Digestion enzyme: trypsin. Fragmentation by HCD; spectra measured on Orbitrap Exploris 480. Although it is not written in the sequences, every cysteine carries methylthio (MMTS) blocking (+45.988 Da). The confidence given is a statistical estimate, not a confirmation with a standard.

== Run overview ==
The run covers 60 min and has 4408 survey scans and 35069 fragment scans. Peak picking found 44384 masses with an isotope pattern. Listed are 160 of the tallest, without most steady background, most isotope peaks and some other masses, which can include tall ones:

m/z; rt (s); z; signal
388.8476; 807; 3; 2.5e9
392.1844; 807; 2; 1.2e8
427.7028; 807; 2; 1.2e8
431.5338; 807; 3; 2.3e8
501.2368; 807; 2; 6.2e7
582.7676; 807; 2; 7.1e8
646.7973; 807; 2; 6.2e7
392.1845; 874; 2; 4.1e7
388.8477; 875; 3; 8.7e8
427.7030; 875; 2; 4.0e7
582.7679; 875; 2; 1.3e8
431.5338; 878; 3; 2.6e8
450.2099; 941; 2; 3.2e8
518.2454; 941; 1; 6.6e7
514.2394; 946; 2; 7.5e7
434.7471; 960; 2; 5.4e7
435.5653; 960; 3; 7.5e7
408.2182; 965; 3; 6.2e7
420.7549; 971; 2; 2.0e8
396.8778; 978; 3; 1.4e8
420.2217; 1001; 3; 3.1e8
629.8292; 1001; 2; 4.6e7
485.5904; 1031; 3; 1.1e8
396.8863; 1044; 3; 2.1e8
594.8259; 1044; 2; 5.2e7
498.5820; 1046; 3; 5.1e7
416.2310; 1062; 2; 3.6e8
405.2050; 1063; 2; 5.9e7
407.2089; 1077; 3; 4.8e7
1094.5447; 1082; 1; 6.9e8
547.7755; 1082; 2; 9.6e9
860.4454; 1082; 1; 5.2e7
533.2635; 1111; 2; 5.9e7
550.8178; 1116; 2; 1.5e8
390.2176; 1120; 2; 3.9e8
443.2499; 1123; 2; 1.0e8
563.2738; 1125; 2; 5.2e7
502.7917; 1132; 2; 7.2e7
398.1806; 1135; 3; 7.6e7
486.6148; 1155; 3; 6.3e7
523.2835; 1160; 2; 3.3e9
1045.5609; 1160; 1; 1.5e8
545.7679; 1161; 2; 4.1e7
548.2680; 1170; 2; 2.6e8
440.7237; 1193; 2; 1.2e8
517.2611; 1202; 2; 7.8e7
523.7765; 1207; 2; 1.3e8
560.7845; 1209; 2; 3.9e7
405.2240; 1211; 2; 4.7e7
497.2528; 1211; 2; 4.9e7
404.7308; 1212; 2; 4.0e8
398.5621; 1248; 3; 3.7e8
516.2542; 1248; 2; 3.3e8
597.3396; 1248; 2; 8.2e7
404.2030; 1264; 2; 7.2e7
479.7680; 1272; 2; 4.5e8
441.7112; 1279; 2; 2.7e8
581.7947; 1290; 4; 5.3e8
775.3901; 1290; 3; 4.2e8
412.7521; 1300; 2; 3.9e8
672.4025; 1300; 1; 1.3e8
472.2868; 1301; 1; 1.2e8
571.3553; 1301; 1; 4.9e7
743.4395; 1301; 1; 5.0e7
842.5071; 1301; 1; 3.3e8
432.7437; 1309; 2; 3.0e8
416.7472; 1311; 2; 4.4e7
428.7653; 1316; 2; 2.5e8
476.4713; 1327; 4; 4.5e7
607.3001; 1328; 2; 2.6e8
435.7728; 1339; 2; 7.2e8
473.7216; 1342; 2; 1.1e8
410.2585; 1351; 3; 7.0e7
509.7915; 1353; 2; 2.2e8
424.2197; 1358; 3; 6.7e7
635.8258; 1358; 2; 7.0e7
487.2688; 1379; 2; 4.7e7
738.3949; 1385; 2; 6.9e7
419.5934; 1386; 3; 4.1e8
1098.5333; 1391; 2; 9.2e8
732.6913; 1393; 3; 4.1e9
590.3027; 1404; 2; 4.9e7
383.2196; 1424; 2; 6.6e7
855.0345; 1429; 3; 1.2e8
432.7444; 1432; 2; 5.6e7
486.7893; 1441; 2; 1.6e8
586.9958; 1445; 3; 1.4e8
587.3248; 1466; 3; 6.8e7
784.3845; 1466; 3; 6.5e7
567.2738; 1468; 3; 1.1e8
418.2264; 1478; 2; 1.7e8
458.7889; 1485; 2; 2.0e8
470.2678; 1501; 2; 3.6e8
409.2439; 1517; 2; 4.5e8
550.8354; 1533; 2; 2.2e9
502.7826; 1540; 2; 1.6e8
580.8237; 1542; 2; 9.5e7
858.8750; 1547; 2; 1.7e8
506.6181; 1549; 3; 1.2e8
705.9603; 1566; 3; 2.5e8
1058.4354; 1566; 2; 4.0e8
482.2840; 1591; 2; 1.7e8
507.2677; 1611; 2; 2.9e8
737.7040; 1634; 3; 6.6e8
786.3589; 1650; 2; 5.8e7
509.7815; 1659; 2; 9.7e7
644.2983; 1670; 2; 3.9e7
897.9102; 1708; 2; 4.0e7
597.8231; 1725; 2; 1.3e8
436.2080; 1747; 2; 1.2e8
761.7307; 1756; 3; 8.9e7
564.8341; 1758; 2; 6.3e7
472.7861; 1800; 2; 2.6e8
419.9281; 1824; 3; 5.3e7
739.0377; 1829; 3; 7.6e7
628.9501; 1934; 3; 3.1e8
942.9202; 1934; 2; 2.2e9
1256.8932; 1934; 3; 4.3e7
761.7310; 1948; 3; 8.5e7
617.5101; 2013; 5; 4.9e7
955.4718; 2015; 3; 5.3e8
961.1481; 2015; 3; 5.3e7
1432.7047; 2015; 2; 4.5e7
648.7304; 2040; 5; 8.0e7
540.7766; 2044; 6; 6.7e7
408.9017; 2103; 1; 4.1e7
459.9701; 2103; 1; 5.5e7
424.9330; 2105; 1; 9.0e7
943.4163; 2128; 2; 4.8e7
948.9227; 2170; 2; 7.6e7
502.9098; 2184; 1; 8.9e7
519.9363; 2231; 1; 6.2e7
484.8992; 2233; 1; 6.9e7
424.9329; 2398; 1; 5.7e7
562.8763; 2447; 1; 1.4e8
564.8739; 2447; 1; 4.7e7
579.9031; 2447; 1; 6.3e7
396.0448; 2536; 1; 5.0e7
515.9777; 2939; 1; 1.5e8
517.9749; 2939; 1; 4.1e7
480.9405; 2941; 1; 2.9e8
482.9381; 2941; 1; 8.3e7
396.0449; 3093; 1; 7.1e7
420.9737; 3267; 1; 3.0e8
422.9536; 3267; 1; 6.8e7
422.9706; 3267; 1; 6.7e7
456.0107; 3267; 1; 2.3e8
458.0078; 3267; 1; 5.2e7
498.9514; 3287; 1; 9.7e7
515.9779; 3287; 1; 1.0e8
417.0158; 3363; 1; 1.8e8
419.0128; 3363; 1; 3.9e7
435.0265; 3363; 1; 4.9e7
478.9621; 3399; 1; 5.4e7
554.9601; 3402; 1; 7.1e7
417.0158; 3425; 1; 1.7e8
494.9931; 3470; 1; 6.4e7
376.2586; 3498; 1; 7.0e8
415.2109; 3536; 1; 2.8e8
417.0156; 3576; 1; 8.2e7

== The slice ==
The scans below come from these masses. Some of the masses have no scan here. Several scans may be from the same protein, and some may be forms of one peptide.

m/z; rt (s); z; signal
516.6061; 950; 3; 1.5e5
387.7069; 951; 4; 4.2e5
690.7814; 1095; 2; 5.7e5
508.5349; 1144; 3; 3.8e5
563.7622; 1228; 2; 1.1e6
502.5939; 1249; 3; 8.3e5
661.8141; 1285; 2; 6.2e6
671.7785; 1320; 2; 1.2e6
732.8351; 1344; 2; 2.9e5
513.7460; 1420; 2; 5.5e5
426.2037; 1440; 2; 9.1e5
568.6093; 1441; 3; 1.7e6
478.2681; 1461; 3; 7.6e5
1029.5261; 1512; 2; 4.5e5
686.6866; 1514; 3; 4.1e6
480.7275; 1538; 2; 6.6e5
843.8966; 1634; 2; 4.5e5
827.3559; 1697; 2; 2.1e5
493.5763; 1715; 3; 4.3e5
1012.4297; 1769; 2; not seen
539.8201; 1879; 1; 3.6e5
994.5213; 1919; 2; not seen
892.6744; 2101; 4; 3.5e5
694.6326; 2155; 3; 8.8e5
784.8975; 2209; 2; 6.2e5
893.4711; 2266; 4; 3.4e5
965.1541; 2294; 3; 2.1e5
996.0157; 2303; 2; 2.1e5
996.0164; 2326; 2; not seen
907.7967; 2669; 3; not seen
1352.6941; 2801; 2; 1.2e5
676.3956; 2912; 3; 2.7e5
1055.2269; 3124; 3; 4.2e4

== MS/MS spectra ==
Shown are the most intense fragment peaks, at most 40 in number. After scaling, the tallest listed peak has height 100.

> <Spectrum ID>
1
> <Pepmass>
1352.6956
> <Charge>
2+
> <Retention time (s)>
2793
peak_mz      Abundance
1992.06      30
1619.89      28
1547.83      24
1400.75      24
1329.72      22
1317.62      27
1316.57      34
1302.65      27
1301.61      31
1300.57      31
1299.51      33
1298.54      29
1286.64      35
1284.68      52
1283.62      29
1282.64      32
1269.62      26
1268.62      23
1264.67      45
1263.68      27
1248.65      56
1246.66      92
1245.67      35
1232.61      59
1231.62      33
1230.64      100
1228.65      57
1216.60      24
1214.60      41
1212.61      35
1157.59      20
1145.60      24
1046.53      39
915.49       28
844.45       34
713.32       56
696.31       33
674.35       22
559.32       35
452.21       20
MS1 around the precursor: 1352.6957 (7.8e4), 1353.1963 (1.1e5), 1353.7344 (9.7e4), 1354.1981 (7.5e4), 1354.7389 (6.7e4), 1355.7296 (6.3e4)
Likeliest peptide: FPDPAANPYLAFAALVMAGLDGIQNK
Confidence in the match: probable
Explained peaks:
int PDPAA	452.21
y5	559.32
y6	674.35
b7-NH3	696.31
b7	713.32
y8	844.45
y9	915.49
y10	1046.53
y11	1145.60
y24++	1230.64
y13	1329.72
y14	1400.75
y15	1547.83
y19	1992.06

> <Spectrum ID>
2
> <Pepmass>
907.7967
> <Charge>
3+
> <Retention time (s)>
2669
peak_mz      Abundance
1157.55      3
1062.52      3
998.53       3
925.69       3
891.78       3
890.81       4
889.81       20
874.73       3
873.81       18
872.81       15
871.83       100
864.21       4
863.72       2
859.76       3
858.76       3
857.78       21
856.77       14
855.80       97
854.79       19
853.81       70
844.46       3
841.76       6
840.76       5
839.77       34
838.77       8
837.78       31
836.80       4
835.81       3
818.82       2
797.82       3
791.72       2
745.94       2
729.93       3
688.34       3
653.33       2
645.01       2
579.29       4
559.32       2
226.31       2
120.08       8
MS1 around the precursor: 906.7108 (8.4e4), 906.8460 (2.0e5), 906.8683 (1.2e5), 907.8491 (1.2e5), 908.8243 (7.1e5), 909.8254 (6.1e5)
Likeliest peptide: FPDPAANPYLAFAALVM[+15.9949]AGLDGIQNK via the M+1 peak
Confidence in the match: uncertain
Explained peaks:
imm(F)	120.08
y5	559.32
y8	844.46
y10-CH4SO	998.53
y10	1062.52
b11	1157.55

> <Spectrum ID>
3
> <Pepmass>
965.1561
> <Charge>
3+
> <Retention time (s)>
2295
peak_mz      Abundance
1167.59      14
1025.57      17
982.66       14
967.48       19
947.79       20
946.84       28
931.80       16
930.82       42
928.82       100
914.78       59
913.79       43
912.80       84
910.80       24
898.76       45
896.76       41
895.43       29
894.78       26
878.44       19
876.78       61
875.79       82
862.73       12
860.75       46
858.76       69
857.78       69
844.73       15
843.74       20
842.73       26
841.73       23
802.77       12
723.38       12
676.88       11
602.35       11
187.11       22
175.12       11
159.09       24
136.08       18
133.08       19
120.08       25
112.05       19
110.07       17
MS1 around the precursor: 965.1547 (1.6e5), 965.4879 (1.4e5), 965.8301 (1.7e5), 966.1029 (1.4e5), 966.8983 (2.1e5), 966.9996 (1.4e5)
Likeliest peptide: DVDGIVITHGTDTLEETAYFLNLVEK via the M+1 peak
Confidence in the match: outside chance
Explained peaks:
imm(H)	110.07
imm(F)	120.08
imm(Y)	136.08
a2	187.11
y5	602.35
y8	1025.57

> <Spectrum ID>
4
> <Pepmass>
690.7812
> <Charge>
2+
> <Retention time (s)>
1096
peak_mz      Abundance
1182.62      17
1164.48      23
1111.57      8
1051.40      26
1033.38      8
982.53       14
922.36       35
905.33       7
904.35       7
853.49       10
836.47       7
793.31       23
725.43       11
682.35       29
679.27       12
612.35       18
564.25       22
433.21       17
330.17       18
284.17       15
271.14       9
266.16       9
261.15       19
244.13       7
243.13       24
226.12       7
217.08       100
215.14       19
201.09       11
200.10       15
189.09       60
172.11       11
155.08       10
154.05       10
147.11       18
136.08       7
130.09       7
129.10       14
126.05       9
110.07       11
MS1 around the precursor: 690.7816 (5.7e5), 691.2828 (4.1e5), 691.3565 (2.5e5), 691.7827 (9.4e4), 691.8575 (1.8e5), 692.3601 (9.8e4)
Likeliest peptide: SELEENDMGDNK
Confidence in the match: secure
Explained peaks:
y1-H2O	129.10
y1-NH3	130.09
y1	147.11
a2	189.09
int EL-CO	215.14
b2	217.08
int EL	243.13
y2-NH3	244.13
y2	261.15
b3	330.17
y4	433.21
y5	564.25
y6	679.27
y7	793.31
y8-H2O	904.35
y8-NH3	905.33
y8	922.36
y9-H2O	1033.38
y9	1051.40
y10	1164.48

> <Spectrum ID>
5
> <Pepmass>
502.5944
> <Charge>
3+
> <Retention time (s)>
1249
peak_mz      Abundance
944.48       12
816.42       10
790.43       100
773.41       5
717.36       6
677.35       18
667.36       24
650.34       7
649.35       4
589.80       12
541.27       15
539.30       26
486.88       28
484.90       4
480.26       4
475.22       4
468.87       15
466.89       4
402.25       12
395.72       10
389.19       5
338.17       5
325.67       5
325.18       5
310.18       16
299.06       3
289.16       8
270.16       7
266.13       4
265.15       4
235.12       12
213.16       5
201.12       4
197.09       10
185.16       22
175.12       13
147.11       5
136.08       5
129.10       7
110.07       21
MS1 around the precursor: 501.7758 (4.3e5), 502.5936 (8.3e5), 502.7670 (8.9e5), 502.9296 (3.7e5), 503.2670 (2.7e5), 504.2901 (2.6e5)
Likeliest peptide: LVDPHQVEINGER
Confidence in the match: secure
Explained peaks:
imm(H)	110.07
y1	175.12
a2	185.16
b2	213.16
b3-H2O	310.18
y4	475.22
y9++	541.27
y10++	589.80
y6	717.36
y7	816.42
y8	944.48

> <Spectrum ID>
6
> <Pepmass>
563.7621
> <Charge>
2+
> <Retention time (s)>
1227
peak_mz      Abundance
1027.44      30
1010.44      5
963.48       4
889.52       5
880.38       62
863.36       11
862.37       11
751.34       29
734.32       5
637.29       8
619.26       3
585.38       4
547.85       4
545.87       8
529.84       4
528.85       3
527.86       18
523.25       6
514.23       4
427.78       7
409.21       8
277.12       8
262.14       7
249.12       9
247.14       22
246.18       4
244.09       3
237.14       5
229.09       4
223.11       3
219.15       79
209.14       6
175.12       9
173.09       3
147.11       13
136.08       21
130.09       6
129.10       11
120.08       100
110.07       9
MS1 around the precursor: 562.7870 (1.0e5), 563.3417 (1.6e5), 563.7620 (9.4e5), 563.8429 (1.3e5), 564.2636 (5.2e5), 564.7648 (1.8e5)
Likeliest peptide: VFENNNFDK
Confidence in the match: secure
Explained peaks:
imm(F)	120.08
y1-H2O	129.10
y1-NH3	130.09
y1	147.11
a2	219.15
int NN	229.09
int EN	244.09
b2	247.14
int FE-CO	249.12
y2	262.14
int FE	277.12
y3	409.21
y8++	514.23
y4	523.25
y5	637.29
y6-NH3	734.32
y6	751.34
y7-H2O	862.37
y7-NH3	863.36
y7	880.38
y8	1027.44

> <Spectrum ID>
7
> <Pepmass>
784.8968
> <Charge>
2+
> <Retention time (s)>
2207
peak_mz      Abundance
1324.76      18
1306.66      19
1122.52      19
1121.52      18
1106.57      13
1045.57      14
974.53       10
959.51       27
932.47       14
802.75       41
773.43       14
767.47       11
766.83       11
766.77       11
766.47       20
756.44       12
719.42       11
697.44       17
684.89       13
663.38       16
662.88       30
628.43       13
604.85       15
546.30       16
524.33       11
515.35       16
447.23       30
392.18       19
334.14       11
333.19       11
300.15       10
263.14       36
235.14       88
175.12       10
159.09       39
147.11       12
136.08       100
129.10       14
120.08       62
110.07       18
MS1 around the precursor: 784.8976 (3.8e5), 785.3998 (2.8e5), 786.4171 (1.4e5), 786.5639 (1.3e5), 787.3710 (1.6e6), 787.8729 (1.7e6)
Likeliest peptide: YVEAFWNLVNWK
Confidence in the match: secure
Explained peaks:
imm(F)	120.08
y1-H2O	129.10
imm(Y)	136.08
y1	147.11
imm(W)	159.09
a2	235.14
b2	263.14
int VEA	300.15
y2	333.19
b3	392.18
y3	447.23
y4	546.30
y6	773.43
y7	959.51
y8	1106.57
y10	1306.66

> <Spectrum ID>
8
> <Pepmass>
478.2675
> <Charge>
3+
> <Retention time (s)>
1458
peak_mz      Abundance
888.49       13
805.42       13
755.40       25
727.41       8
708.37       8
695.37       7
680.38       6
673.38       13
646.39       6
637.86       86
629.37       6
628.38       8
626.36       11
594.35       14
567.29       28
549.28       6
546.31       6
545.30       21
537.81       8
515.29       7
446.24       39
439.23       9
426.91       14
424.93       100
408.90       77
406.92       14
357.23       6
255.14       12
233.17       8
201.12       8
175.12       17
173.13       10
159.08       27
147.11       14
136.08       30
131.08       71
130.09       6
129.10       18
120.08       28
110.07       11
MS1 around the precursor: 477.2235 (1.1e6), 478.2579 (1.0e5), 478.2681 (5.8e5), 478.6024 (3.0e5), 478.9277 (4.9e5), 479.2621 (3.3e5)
Likeliest peptide: SASIRIPYVSSPR
Confidence in the match: secure
Explained peaks:
a2	131.08
imm(Y)	136.08
b2	159.08
int SI-CO	173.13
y1	175.12
int SI	201.12
y2-NH3	255.14
int SIR	357.23
y4	446.24
b5	515.29
b10++	537.81
y5	545.30
y10++	594.35
b6	628.38
y11++	637.86
y12++	673.38
y6	708.37
y7	805.42
b8	888.49

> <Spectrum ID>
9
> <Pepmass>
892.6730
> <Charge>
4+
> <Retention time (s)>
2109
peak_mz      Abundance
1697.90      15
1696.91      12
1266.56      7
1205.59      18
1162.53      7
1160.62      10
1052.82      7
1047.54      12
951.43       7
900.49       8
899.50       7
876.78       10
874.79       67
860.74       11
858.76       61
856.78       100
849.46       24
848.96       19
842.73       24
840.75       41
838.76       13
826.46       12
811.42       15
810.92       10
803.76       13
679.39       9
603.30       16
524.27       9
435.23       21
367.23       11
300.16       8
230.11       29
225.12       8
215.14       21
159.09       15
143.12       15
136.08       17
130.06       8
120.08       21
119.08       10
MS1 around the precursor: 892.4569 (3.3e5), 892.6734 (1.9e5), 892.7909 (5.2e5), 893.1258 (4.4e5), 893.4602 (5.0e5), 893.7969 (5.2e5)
Likeliest peptide: ELGIESGLMTTIHAYTNDQNLTDVYHTDPYR
Confidence in the match: uncertain
Explained peaks:
imm(Y)	136.08
a2	215.14
b2-H2O	225.12
b3	300.16
y3	435.23
b5-H2O	524.27
y7	951.43
y10	1266.56

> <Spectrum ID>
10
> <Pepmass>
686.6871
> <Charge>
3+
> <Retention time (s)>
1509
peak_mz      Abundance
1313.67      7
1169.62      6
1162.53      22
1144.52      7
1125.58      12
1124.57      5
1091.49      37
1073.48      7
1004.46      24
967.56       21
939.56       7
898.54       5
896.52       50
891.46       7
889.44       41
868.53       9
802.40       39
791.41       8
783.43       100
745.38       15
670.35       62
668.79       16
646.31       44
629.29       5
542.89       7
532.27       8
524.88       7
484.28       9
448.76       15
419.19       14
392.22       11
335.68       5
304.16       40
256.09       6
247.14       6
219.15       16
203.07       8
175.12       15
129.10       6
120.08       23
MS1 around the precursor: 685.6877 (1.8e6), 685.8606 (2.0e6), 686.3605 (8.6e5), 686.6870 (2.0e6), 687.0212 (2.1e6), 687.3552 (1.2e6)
Likeliest peptide: RPVTTDLLASDSGVNIDER
Confidence in the match: secure
Explained peaks:
y1	175.12
int SD	203.07
y2	304.16
b6++	335.68
b7++	392.22
y3	419.19
b8++	448.76
b9++	484.28
y4	532.27
y5-NH3	629.29
y5	646.31
b6	670.35
y6	745.38
b7	783.43
y7	802.40
a8	868.53
y8	889.44
b8	896.52
a9	939.56
b9	967.56
y9	1004.46
y10-H2O	1073.48
y10	1091.49
y11-H2O	1144.52
y11	1162.53
b11	1169.62
b13	1313.67

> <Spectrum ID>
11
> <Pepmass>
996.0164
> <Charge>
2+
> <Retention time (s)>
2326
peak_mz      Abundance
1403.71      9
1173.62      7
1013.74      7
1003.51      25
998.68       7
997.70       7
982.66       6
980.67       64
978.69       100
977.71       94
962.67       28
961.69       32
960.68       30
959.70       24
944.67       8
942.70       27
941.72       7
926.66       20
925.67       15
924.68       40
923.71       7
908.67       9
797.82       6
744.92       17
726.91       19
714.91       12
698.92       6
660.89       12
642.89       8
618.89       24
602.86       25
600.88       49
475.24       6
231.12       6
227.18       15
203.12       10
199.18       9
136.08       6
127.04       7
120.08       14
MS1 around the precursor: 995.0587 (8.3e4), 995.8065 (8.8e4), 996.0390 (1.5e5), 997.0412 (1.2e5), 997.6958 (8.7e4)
Likeliest peptide: LIVCITEGIPTLDMLDAK
Confidence in the match: probable
Explained peaks:
a2	199.18
b2	227.18
b4	475.24
y9	1003.51
y11	1173.62
y13	1403.71

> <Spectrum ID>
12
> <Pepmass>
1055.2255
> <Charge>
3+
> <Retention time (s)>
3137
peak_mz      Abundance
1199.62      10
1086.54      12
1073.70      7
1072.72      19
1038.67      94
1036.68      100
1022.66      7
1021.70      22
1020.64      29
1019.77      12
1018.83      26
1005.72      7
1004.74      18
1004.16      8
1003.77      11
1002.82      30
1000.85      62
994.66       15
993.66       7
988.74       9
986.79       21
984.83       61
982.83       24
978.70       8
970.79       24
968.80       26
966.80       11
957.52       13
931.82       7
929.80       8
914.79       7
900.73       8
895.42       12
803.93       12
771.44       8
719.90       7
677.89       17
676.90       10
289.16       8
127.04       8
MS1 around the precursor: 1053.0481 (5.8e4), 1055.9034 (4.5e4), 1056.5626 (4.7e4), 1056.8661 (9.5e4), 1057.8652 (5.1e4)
Likeliest peptide: GFFGDLVAFMISGPVVVQVLEGENAIALNR via the M+1 peak
Confidence in the match: uncertain
Close rivals: FGLKRNAVIGLNLYCGGAGLGAGSGGATRPGGR (outside chance)
Explained peaks (first sequence):
y2	289.16
y7	771.44
y9	957.52
y10	1086.54
y11	1199.62

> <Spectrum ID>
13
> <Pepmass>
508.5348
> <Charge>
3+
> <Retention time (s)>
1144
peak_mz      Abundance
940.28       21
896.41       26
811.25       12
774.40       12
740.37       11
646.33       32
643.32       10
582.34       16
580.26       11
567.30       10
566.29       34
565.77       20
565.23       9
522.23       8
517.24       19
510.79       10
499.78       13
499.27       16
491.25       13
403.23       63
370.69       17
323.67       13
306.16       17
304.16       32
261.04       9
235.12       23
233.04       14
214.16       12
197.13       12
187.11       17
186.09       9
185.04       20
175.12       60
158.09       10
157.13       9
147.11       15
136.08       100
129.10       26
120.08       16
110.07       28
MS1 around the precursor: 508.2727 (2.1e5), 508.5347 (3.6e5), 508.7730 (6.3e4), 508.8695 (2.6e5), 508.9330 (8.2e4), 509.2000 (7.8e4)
Likeliest peptide: ECDPHSNEYVER
Confidence in the match: secure
Explained peaks:
imm(H)	110.07
imm(Y)	136.08
y1-NH3	158.09
y1	175.12
int PH	235.12
b2-H2O	261.04
y2	304.16
y3	403.23
y8++	517.24
int PHSNE	565.23
y9++	565.77
y4	566.29
b7-H2O	811.25
y7	896.41
b8-H2O	940.28

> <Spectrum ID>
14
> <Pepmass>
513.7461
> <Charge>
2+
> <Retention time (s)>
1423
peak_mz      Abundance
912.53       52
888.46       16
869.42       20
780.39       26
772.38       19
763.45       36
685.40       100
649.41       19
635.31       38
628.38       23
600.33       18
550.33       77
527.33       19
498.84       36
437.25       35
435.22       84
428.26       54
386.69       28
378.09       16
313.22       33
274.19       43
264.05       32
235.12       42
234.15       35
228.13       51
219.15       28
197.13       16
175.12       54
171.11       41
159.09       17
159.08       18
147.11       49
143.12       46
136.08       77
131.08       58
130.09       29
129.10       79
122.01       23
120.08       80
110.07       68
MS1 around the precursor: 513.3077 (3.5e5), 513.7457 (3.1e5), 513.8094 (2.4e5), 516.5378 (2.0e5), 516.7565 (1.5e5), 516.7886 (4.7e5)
Likeliest peptide: CNNVLYVR
Confidence in the match: secure
Explained peaks:
a1	122.01
imm(Y)	136.08
y1	175.12
b2	264.05
y2	274.19
b3	378.09
y3	437.25
y4	550.33
y5	649.41
y6	763.45

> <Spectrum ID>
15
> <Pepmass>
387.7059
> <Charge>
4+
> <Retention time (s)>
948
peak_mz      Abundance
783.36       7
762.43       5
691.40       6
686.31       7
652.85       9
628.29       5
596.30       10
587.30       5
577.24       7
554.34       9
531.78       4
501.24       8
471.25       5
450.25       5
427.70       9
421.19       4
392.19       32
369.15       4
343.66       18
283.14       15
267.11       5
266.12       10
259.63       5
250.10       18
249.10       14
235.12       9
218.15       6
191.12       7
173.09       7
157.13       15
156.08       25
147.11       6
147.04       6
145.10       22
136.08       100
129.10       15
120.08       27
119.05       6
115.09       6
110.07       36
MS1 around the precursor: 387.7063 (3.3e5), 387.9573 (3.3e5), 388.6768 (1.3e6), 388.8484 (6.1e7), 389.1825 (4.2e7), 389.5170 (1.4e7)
Likeliest peptide: TAALEYHAHPRPGK
Confidence in the match: secure
Explained peaks:
imm(H)	110.07
y1-H2O	129.10
imm(Y)	136.08
a2	145.10
y1	147.11
b2	173.09
int HP	235.12
y8++	450.25
y9++	531.78
y5	554.34
y10-H2O++	587.30
y10++	596.30
y11++	652.85
y6	691.40
y7	762.43

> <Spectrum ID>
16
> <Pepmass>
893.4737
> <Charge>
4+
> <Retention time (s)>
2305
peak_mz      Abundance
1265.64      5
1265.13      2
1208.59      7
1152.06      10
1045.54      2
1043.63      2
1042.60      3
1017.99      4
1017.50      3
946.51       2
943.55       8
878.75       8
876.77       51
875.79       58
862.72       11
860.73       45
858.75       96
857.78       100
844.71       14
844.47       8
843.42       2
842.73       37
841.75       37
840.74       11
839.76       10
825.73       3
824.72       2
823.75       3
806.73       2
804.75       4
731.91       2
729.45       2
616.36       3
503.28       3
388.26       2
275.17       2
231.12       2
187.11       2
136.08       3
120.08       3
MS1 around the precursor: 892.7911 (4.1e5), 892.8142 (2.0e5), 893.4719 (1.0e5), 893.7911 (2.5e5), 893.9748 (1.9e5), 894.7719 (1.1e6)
Likeliest peptide: DVDLSTVHYLSGPVGVHGAEPGDLLVVDLLDIGAK
Confidence in the match: probable
Explained peaks:
imm(Y)	136.08
a2	187.11
y3	275.17
y4	388.26
y5	503.28
y6	616.36
y7	729.45
y8	844.47
b26+++	876.77
y9	943.55
b20++	1017.50
b20++ isotope	1017.99
y10	1042.60
b23++	1152.06
b24++	1208.59
b25++	1265.13
b25++ isotope	1265.64

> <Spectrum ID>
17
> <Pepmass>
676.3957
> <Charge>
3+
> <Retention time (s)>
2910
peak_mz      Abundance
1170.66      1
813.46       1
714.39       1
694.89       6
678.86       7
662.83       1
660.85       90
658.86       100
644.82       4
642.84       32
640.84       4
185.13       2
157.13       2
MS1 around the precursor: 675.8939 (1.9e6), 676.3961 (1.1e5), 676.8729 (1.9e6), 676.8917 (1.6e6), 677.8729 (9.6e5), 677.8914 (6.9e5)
Likeliest peptide: LAALDFIILMLVTSITHR
Confidence in the match: uncertain
Explained peaks:
a2	157.13
b2	185.13
y6	714.39
y7	813.46
y10	1170.66

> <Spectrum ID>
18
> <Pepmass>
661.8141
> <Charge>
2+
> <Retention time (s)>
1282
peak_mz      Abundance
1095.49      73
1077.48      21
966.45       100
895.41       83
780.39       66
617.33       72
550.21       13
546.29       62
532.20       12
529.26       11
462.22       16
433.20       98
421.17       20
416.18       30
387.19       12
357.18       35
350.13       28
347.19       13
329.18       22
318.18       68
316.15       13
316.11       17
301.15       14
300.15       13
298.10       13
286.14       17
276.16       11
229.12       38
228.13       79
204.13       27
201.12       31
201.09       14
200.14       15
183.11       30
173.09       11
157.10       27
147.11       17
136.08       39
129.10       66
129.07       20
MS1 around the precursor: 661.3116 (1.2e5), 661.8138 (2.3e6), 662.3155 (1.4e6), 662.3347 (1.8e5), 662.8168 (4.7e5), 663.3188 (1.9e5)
Likeliest peptide: no reliable match

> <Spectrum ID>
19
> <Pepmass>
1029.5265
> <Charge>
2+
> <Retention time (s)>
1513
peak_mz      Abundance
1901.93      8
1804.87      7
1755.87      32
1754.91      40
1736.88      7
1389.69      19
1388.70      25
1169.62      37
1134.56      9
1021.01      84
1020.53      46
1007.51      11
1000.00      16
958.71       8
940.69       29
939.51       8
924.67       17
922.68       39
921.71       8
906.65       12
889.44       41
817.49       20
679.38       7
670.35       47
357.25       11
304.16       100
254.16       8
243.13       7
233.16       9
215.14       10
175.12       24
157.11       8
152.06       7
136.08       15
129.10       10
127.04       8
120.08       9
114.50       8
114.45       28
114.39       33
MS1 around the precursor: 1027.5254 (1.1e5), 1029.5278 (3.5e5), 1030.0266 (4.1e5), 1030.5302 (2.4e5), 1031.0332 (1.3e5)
The same neutral mass as scan 10, in a different charge state and at about the same time. Shared peaks include that scan's b6, b11, y1, y2 and y8.
Likeliest peptide: RPVTTDLLASDSGVNIDER
Confidence in the match: probable
Explained peaks:
y1-H2O	157.11
y1	175.12
b2	254.16
y2	304.16
b6	670.35
y8	889.44
parent-H2O++	1020.53
parent-NH3++	1021.01
b11	1169.62
y13	1388.70
b17-H2O	1736.88
b17	1754.91
y18	1901.93

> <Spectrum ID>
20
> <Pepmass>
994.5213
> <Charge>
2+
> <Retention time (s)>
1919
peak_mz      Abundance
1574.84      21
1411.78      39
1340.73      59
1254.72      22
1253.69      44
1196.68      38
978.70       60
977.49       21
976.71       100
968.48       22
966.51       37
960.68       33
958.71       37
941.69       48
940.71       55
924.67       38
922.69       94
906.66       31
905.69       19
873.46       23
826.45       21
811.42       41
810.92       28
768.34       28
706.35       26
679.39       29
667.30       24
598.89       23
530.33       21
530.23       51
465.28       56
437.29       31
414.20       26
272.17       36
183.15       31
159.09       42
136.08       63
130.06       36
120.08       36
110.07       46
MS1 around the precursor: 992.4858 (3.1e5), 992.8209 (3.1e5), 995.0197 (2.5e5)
Likeliest peptide: GGVEAYASGPLIDDIAAIQK
Confidence in the match: probable
Explained peaks:
imm(Y)	136.08
b5	414.20
y5	530.33
y8	873.46
y11	1196.68
y12	1253.69
y13	1340.73
y14	1411.78
y15	1574.84

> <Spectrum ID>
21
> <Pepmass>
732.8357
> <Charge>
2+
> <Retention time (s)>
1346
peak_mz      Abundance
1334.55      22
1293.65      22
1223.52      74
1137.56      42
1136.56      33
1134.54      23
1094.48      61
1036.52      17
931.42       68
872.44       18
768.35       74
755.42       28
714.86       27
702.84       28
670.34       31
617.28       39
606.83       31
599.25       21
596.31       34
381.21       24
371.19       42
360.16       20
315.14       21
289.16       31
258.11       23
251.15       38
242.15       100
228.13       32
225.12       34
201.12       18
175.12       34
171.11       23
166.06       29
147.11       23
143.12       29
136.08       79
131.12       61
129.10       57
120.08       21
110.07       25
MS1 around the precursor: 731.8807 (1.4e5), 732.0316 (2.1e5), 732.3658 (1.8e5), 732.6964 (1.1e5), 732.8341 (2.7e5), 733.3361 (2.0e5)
Likeliest peptide: IQEYYGDSQSFK
Confidence in the match: secure
Explained peaks:
imm(F)	120.08
y1-H2O	129.10
imm(Y)	136.08
y1	147.11
b2-NH3	225.12
b2	242.15
int QE	258.11
b3	371.19
y3	381.21
y5	596.31
y7	768.35
y8	931.42
y9	1094.48
y10	1223.52
y11-NH3	1334.55

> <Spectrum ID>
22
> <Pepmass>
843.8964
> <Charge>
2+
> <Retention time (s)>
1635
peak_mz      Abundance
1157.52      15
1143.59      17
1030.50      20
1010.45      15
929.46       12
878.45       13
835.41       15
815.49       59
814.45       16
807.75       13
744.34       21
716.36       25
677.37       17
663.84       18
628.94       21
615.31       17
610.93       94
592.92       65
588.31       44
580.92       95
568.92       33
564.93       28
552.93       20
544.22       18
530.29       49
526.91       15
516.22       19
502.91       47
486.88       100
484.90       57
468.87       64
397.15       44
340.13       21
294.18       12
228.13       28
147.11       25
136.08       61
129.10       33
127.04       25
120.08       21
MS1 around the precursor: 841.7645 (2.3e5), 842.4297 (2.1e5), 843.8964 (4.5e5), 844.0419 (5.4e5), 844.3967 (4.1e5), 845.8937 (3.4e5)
Likeliest peptide: [-17.0265]-QNGGGFLTDHFPSAQK
Confidence in the match: secure
Explained peaks:
imm(F)	120.08
y1-H2O	129.10
y1	147.11
b4	340.13
b5	397.15
a6	516.22
y5	530.29
b6	544.22
y6	677.37
y8	929.46
b10	1010.45
y9	1030.50
y10	1143.59
b11	1157.52

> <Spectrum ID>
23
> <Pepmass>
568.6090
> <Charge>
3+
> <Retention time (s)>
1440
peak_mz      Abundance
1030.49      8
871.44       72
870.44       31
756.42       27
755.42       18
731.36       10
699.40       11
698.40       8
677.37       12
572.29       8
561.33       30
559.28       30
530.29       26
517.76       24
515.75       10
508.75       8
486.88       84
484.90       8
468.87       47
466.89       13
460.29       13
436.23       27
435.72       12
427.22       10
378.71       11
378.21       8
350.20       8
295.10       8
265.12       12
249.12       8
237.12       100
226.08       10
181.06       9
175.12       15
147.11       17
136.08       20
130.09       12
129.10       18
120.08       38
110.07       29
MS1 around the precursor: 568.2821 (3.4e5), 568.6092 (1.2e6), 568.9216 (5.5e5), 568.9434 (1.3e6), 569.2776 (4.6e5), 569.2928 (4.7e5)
Against scan 22, the neutral mass is about 17.03 Da heavier. Recurring here: scan 22's y1, y5, y6 and y9.
Likeliest peptide: QNGGGFLTDHFPSAQK
Confidence in the match: probable
Explained peaks:
imm(H)	110.07
imm(F)	120.08
y1-H2O	129.10
y1-NH3	130.09
y1	147.11
b2-NH3	226.08
y9++	515.75
y5	530.29
y10++	572.29
y6	677.37
y14++	731.36
y9	1030.49

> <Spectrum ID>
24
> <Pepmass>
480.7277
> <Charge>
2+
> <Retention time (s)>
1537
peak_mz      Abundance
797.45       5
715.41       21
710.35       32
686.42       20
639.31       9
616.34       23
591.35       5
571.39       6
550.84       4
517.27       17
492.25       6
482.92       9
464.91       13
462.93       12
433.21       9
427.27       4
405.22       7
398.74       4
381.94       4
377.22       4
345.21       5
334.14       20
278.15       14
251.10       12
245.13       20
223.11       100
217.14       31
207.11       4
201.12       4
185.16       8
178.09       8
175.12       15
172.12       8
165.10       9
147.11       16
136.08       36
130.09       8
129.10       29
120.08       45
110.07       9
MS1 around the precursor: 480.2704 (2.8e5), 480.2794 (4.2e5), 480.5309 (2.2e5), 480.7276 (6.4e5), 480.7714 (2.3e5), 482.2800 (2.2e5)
Likeliest peptide: SYAFDVMK
Confidence in the match: secure
Explained peaks:
imm(F)	120.08
y1-H2O	129.10
y1-NH3	130.09
imm(Y)	136.08
y1	147.11
a2	223.11
b2	251.10
y2	278.15
int AFD	334.14
y3	377.22
int AFDV	433.21
y4	492.25
y5	639.31
y6	710.35

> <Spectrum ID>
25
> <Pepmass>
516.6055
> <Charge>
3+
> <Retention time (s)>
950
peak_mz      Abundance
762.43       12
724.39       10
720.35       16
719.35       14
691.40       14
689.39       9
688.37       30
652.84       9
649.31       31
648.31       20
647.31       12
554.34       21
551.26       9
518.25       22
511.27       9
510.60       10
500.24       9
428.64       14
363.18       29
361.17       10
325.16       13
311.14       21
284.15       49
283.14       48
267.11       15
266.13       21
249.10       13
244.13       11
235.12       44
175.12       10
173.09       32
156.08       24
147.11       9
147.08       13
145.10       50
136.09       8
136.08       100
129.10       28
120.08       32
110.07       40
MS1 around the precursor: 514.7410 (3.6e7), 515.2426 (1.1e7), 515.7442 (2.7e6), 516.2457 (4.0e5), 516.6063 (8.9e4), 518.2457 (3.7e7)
The same neutral mass as scan 15, at another charge and at about the same time. Shared peaks include that scan's b2, y1, y5, y6, y7 and y11++.
Likeliest peptide: TAALEYHAHPRPGK
Confidence in the match: secure
Explained peaks:
imm(H)	110.07
y1-H2O	129.10
imm(Y)	136.08
a2	145.10
y1	147.11
b2	173.09
int HP	235.12
b3	244.13
parent-H2O+++	510.60
y5	554.34
b6	649.31
y11++	652.84
y12++	688.37
y6	691.40
y7	762.43

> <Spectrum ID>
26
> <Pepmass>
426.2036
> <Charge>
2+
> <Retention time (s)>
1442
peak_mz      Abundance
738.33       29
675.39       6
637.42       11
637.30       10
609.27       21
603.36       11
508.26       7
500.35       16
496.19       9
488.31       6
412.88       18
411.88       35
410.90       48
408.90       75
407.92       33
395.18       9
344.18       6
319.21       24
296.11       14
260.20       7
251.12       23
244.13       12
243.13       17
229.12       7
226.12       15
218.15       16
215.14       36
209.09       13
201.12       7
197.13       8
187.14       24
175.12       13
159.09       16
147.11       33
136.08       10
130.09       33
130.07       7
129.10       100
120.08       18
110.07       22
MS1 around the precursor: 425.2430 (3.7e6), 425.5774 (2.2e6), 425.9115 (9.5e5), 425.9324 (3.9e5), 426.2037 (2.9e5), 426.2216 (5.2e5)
Likeliest peptide: IELCEAK
Confidence in the match: probable
Explained peaks:
y1-H2O	129.10
y1-NH3	130.09
y1	147.11
y2-NH3	201.12
a2	215.14
y2	218.15
b2	243.13
y4	496.19
y5	609.27

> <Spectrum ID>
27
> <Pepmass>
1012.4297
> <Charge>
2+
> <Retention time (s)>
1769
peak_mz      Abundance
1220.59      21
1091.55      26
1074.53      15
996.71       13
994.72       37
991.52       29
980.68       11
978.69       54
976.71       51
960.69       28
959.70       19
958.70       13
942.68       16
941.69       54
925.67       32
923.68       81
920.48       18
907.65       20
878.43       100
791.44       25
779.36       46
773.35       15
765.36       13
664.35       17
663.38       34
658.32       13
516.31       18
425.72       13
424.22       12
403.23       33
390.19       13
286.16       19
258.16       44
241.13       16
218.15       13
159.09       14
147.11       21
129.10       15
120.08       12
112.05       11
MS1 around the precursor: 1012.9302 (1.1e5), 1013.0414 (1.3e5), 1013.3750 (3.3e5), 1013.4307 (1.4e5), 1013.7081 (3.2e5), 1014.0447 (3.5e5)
Likeliest peptide: WVANTDSSQCIDFSNYK
Confidence in the match: probable
Explained peaks:
imm(F)	120.08
y1-H2O	129.10
y1	147.11
imm(W)	159.09
a2	258.16
b2	286.16
y3	424.22
y5	658.32
y6	773.35

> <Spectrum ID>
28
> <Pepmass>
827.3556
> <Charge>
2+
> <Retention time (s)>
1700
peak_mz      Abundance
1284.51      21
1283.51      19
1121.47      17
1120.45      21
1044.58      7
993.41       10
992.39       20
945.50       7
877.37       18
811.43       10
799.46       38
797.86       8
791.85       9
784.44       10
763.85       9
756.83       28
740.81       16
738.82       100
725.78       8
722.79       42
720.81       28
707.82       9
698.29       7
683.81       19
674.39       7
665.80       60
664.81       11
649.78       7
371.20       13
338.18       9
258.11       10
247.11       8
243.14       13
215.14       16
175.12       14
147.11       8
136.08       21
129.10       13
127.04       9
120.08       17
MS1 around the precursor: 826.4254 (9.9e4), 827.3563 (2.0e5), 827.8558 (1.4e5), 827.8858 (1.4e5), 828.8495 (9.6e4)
Likeliest peptide: LEQYQDCYNLYR
Confidence in the match: secure
Explained peaks:
imm(Y)	136.08
y1	175.12
a2	215.14
b2	243.14
y2	338.18
b3	371.20
y6	877.37
y7	992.39
y8	1120.45
y9	1283.51
y9 isotope	1284.51

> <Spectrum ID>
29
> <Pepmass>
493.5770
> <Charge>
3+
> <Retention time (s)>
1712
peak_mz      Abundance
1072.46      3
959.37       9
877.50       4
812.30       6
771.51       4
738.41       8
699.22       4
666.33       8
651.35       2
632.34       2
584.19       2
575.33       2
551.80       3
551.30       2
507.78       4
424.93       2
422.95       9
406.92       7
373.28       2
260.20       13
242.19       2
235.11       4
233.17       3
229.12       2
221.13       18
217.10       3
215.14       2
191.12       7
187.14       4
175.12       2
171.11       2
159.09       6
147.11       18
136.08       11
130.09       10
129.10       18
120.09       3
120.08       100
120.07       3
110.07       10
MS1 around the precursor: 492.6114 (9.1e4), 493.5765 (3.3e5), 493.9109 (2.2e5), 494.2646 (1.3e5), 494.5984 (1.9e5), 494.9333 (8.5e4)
Likeliest peptide: FDDSHEDLFILK
Confidence in the match: secure
Explained peaks:
imm(H)	110.07
imm(F)	120.08
y1-H2O	129.10
y1-NH3	130.09
y1	147.11
y3++	187.14
int DL	229.12
a2	235.11
y2-H2O	242.19
y2	260.20
y3	373.28
y8++	507.78
y9++	551.30
y11++	666.33
y7	877.50
b8	959.37

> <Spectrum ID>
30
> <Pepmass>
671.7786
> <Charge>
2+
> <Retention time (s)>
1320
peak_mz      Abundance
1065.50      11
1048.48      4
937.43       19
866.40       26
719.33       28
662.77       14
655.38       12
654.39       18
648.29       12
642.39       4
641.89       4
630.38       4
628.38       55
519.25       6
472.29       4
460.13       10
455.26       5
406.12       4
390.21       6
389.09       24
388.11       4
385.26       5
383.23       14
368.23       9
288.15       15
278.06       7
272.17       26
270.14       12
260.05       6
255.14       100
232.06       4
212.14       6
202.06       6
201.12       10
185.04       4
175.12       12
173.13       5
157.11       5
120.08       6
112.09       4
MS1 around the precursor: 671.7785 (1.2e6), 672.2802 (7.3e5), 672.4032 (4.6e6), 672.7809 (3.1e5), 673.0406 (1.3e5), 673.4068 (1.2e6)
Likeliest peptide: QCQAFAEESGAR
Confidence in the match: secure
Explained peaks:
imm(R-NH3)	112.09
imm(F)	120.08
y1-H2O	157.11
y1	175.12
b2-H2O	260.05
b2	278.06
b3-H2O	388.11
b3-NH3	389.09
y4	390.21
b3	406.12
b4-NH3	460.13
y5	519.25
y6	648.29
parent-H2O++	662.77
y7	719.33
y8	866.40
y9	937.43
y10-NH3	1048.48
y10	1065.50

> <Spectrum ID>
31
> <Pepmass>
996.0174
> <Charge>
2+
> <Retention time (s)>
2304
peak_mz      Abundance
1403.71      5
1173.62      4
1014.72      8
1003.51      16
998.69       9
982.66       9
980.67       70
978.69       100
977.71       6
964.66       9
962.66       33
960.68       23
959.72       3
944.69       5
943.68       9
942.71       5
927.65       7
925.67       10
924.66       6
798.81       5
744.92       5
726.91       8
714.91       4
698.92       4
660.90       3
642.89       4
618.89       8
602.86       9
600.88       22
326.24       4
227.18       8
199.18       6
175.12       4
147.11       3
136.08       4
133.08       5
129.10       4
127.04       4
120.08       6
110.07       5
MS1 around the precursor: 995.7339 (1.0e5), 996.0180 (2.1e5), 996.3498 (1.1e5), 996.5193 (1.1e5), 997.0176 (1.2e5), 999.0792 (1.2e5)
The same precursor as scan 11 and at about the same time. Shared peaks include scan 11's b2, y9, y11 and y13.
Likeliest peptide: LIVCITEGIPTLDMLDAK
Confidence in the match: probable
Explained peaks:
y1-H2O	129.10
y1	147.11
a2	199.18
b2	227.18
b3	326.24
y9	1003.51
y11	1173.62
y13	1403.71

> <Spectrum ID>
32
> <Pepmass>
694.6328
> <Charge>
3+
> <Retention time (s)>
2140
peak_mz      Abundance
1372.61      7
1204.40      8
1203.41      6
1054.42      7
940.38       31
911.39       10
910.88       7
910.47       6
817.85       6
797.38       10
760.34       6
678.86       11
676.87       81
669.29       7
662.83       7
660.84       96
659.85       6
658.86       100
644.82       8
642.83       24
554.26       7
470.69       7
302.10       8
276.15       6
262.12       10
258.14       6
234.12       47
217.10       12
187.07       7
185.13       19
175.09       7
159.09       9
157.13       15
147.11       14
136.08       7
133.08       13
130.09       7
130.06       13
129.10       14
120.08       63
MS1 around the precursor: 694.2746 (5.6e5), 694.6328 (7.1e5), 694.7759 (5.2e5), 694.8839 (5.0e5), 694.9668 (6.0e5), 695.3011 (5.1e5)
Likeliest peptide: NFGEDFSDEMLKDMFEK
Confidence in the match: secure
Explained peaks:
imm(F)	120.08
y1-H2O	129.10
y1-NH3	130.09
y1	147.11
a2	234.12
y2-H2O	258.14
b2	262.12
y2	276.15
int GED	302.10
y4	554.26
y5	669.29
y12++	760.34
y6	797.38
y13++	817.85
y7	910.47
y15++	910.88
y15++ isotope	911.39
y11	1372.61

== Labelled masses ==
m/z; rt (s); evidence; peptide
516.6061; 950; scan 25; TAALEYHAHPRPGK
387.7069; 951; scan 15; TAALEYHAHPRPGK
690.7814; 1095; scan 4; SELEENDMGDNK
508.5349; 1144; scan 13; ECDPHSNEYVER
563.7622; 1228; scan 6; VFENNNFDK
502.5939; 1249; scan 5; LVDPHQVEINGER
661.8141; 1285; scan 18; unlabelled
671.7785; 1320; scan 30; QCQAFAEESGAR
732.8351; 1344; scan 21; IQEYYGDSQSFK
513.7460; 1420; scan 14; CNNVLYVR
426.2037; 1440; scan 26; IELCEAK
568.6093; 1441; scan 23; QNGGGFLTDHFPSAQK
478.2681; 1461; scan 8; SASIRIPYVSSPR
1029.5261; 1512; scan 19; RPVTTDLLASDSGVNIDER
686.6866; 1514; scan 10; RPVTTDLLASDSGVNIDER
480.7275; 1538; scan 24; SYAFDVMK
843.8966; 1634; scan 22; [-17.0265]-QNGGGFLTDHFPSAQK
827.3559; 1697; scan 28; LEQYQDCYNLYR
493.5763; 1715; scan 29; FDDSHEDLFILK
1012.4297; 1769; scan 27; WVANTDSSQCIDFSNYK
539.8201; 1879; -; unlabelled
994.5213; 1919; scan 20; GGVEAYASGPLIDDIAAIQK
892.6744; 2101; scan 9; ELGIESGLMTTIHAYTNDQNLTDVYHTDPYR (uncertain)
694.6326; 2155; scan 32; NFGEDFSDEMLKDMFEK
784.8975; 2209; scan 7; YVEAFWNLVNWK
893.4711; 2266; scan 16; DVDLSTVHYLSGPVGVHGAEPGDLLVVDLLDIGAK
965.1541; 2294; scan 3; DVDGIVITHGTDTLEETAYFLNLVEK via the M+1 peak (only a guess)
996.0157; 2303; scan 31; LIVCITEGIPTLDMLDAK
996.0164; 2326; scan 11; LIVCITEGIPTLDMLDAK
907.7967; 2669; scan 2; FPDPAANPYLAFAALVM[+15.9949]AGLDGIQNK via the M+1 peak (uncertain)
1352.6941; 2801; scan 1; FPDPAANPYLAFAALVMAGLDGIQNK
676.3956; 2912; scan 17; LAALDFIILMLVTSITHR (uncertain)
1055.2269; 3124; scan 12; GFFGDLVAFMISGPVVVQVLEGENAIALNR via the M+1 peak (uncertain)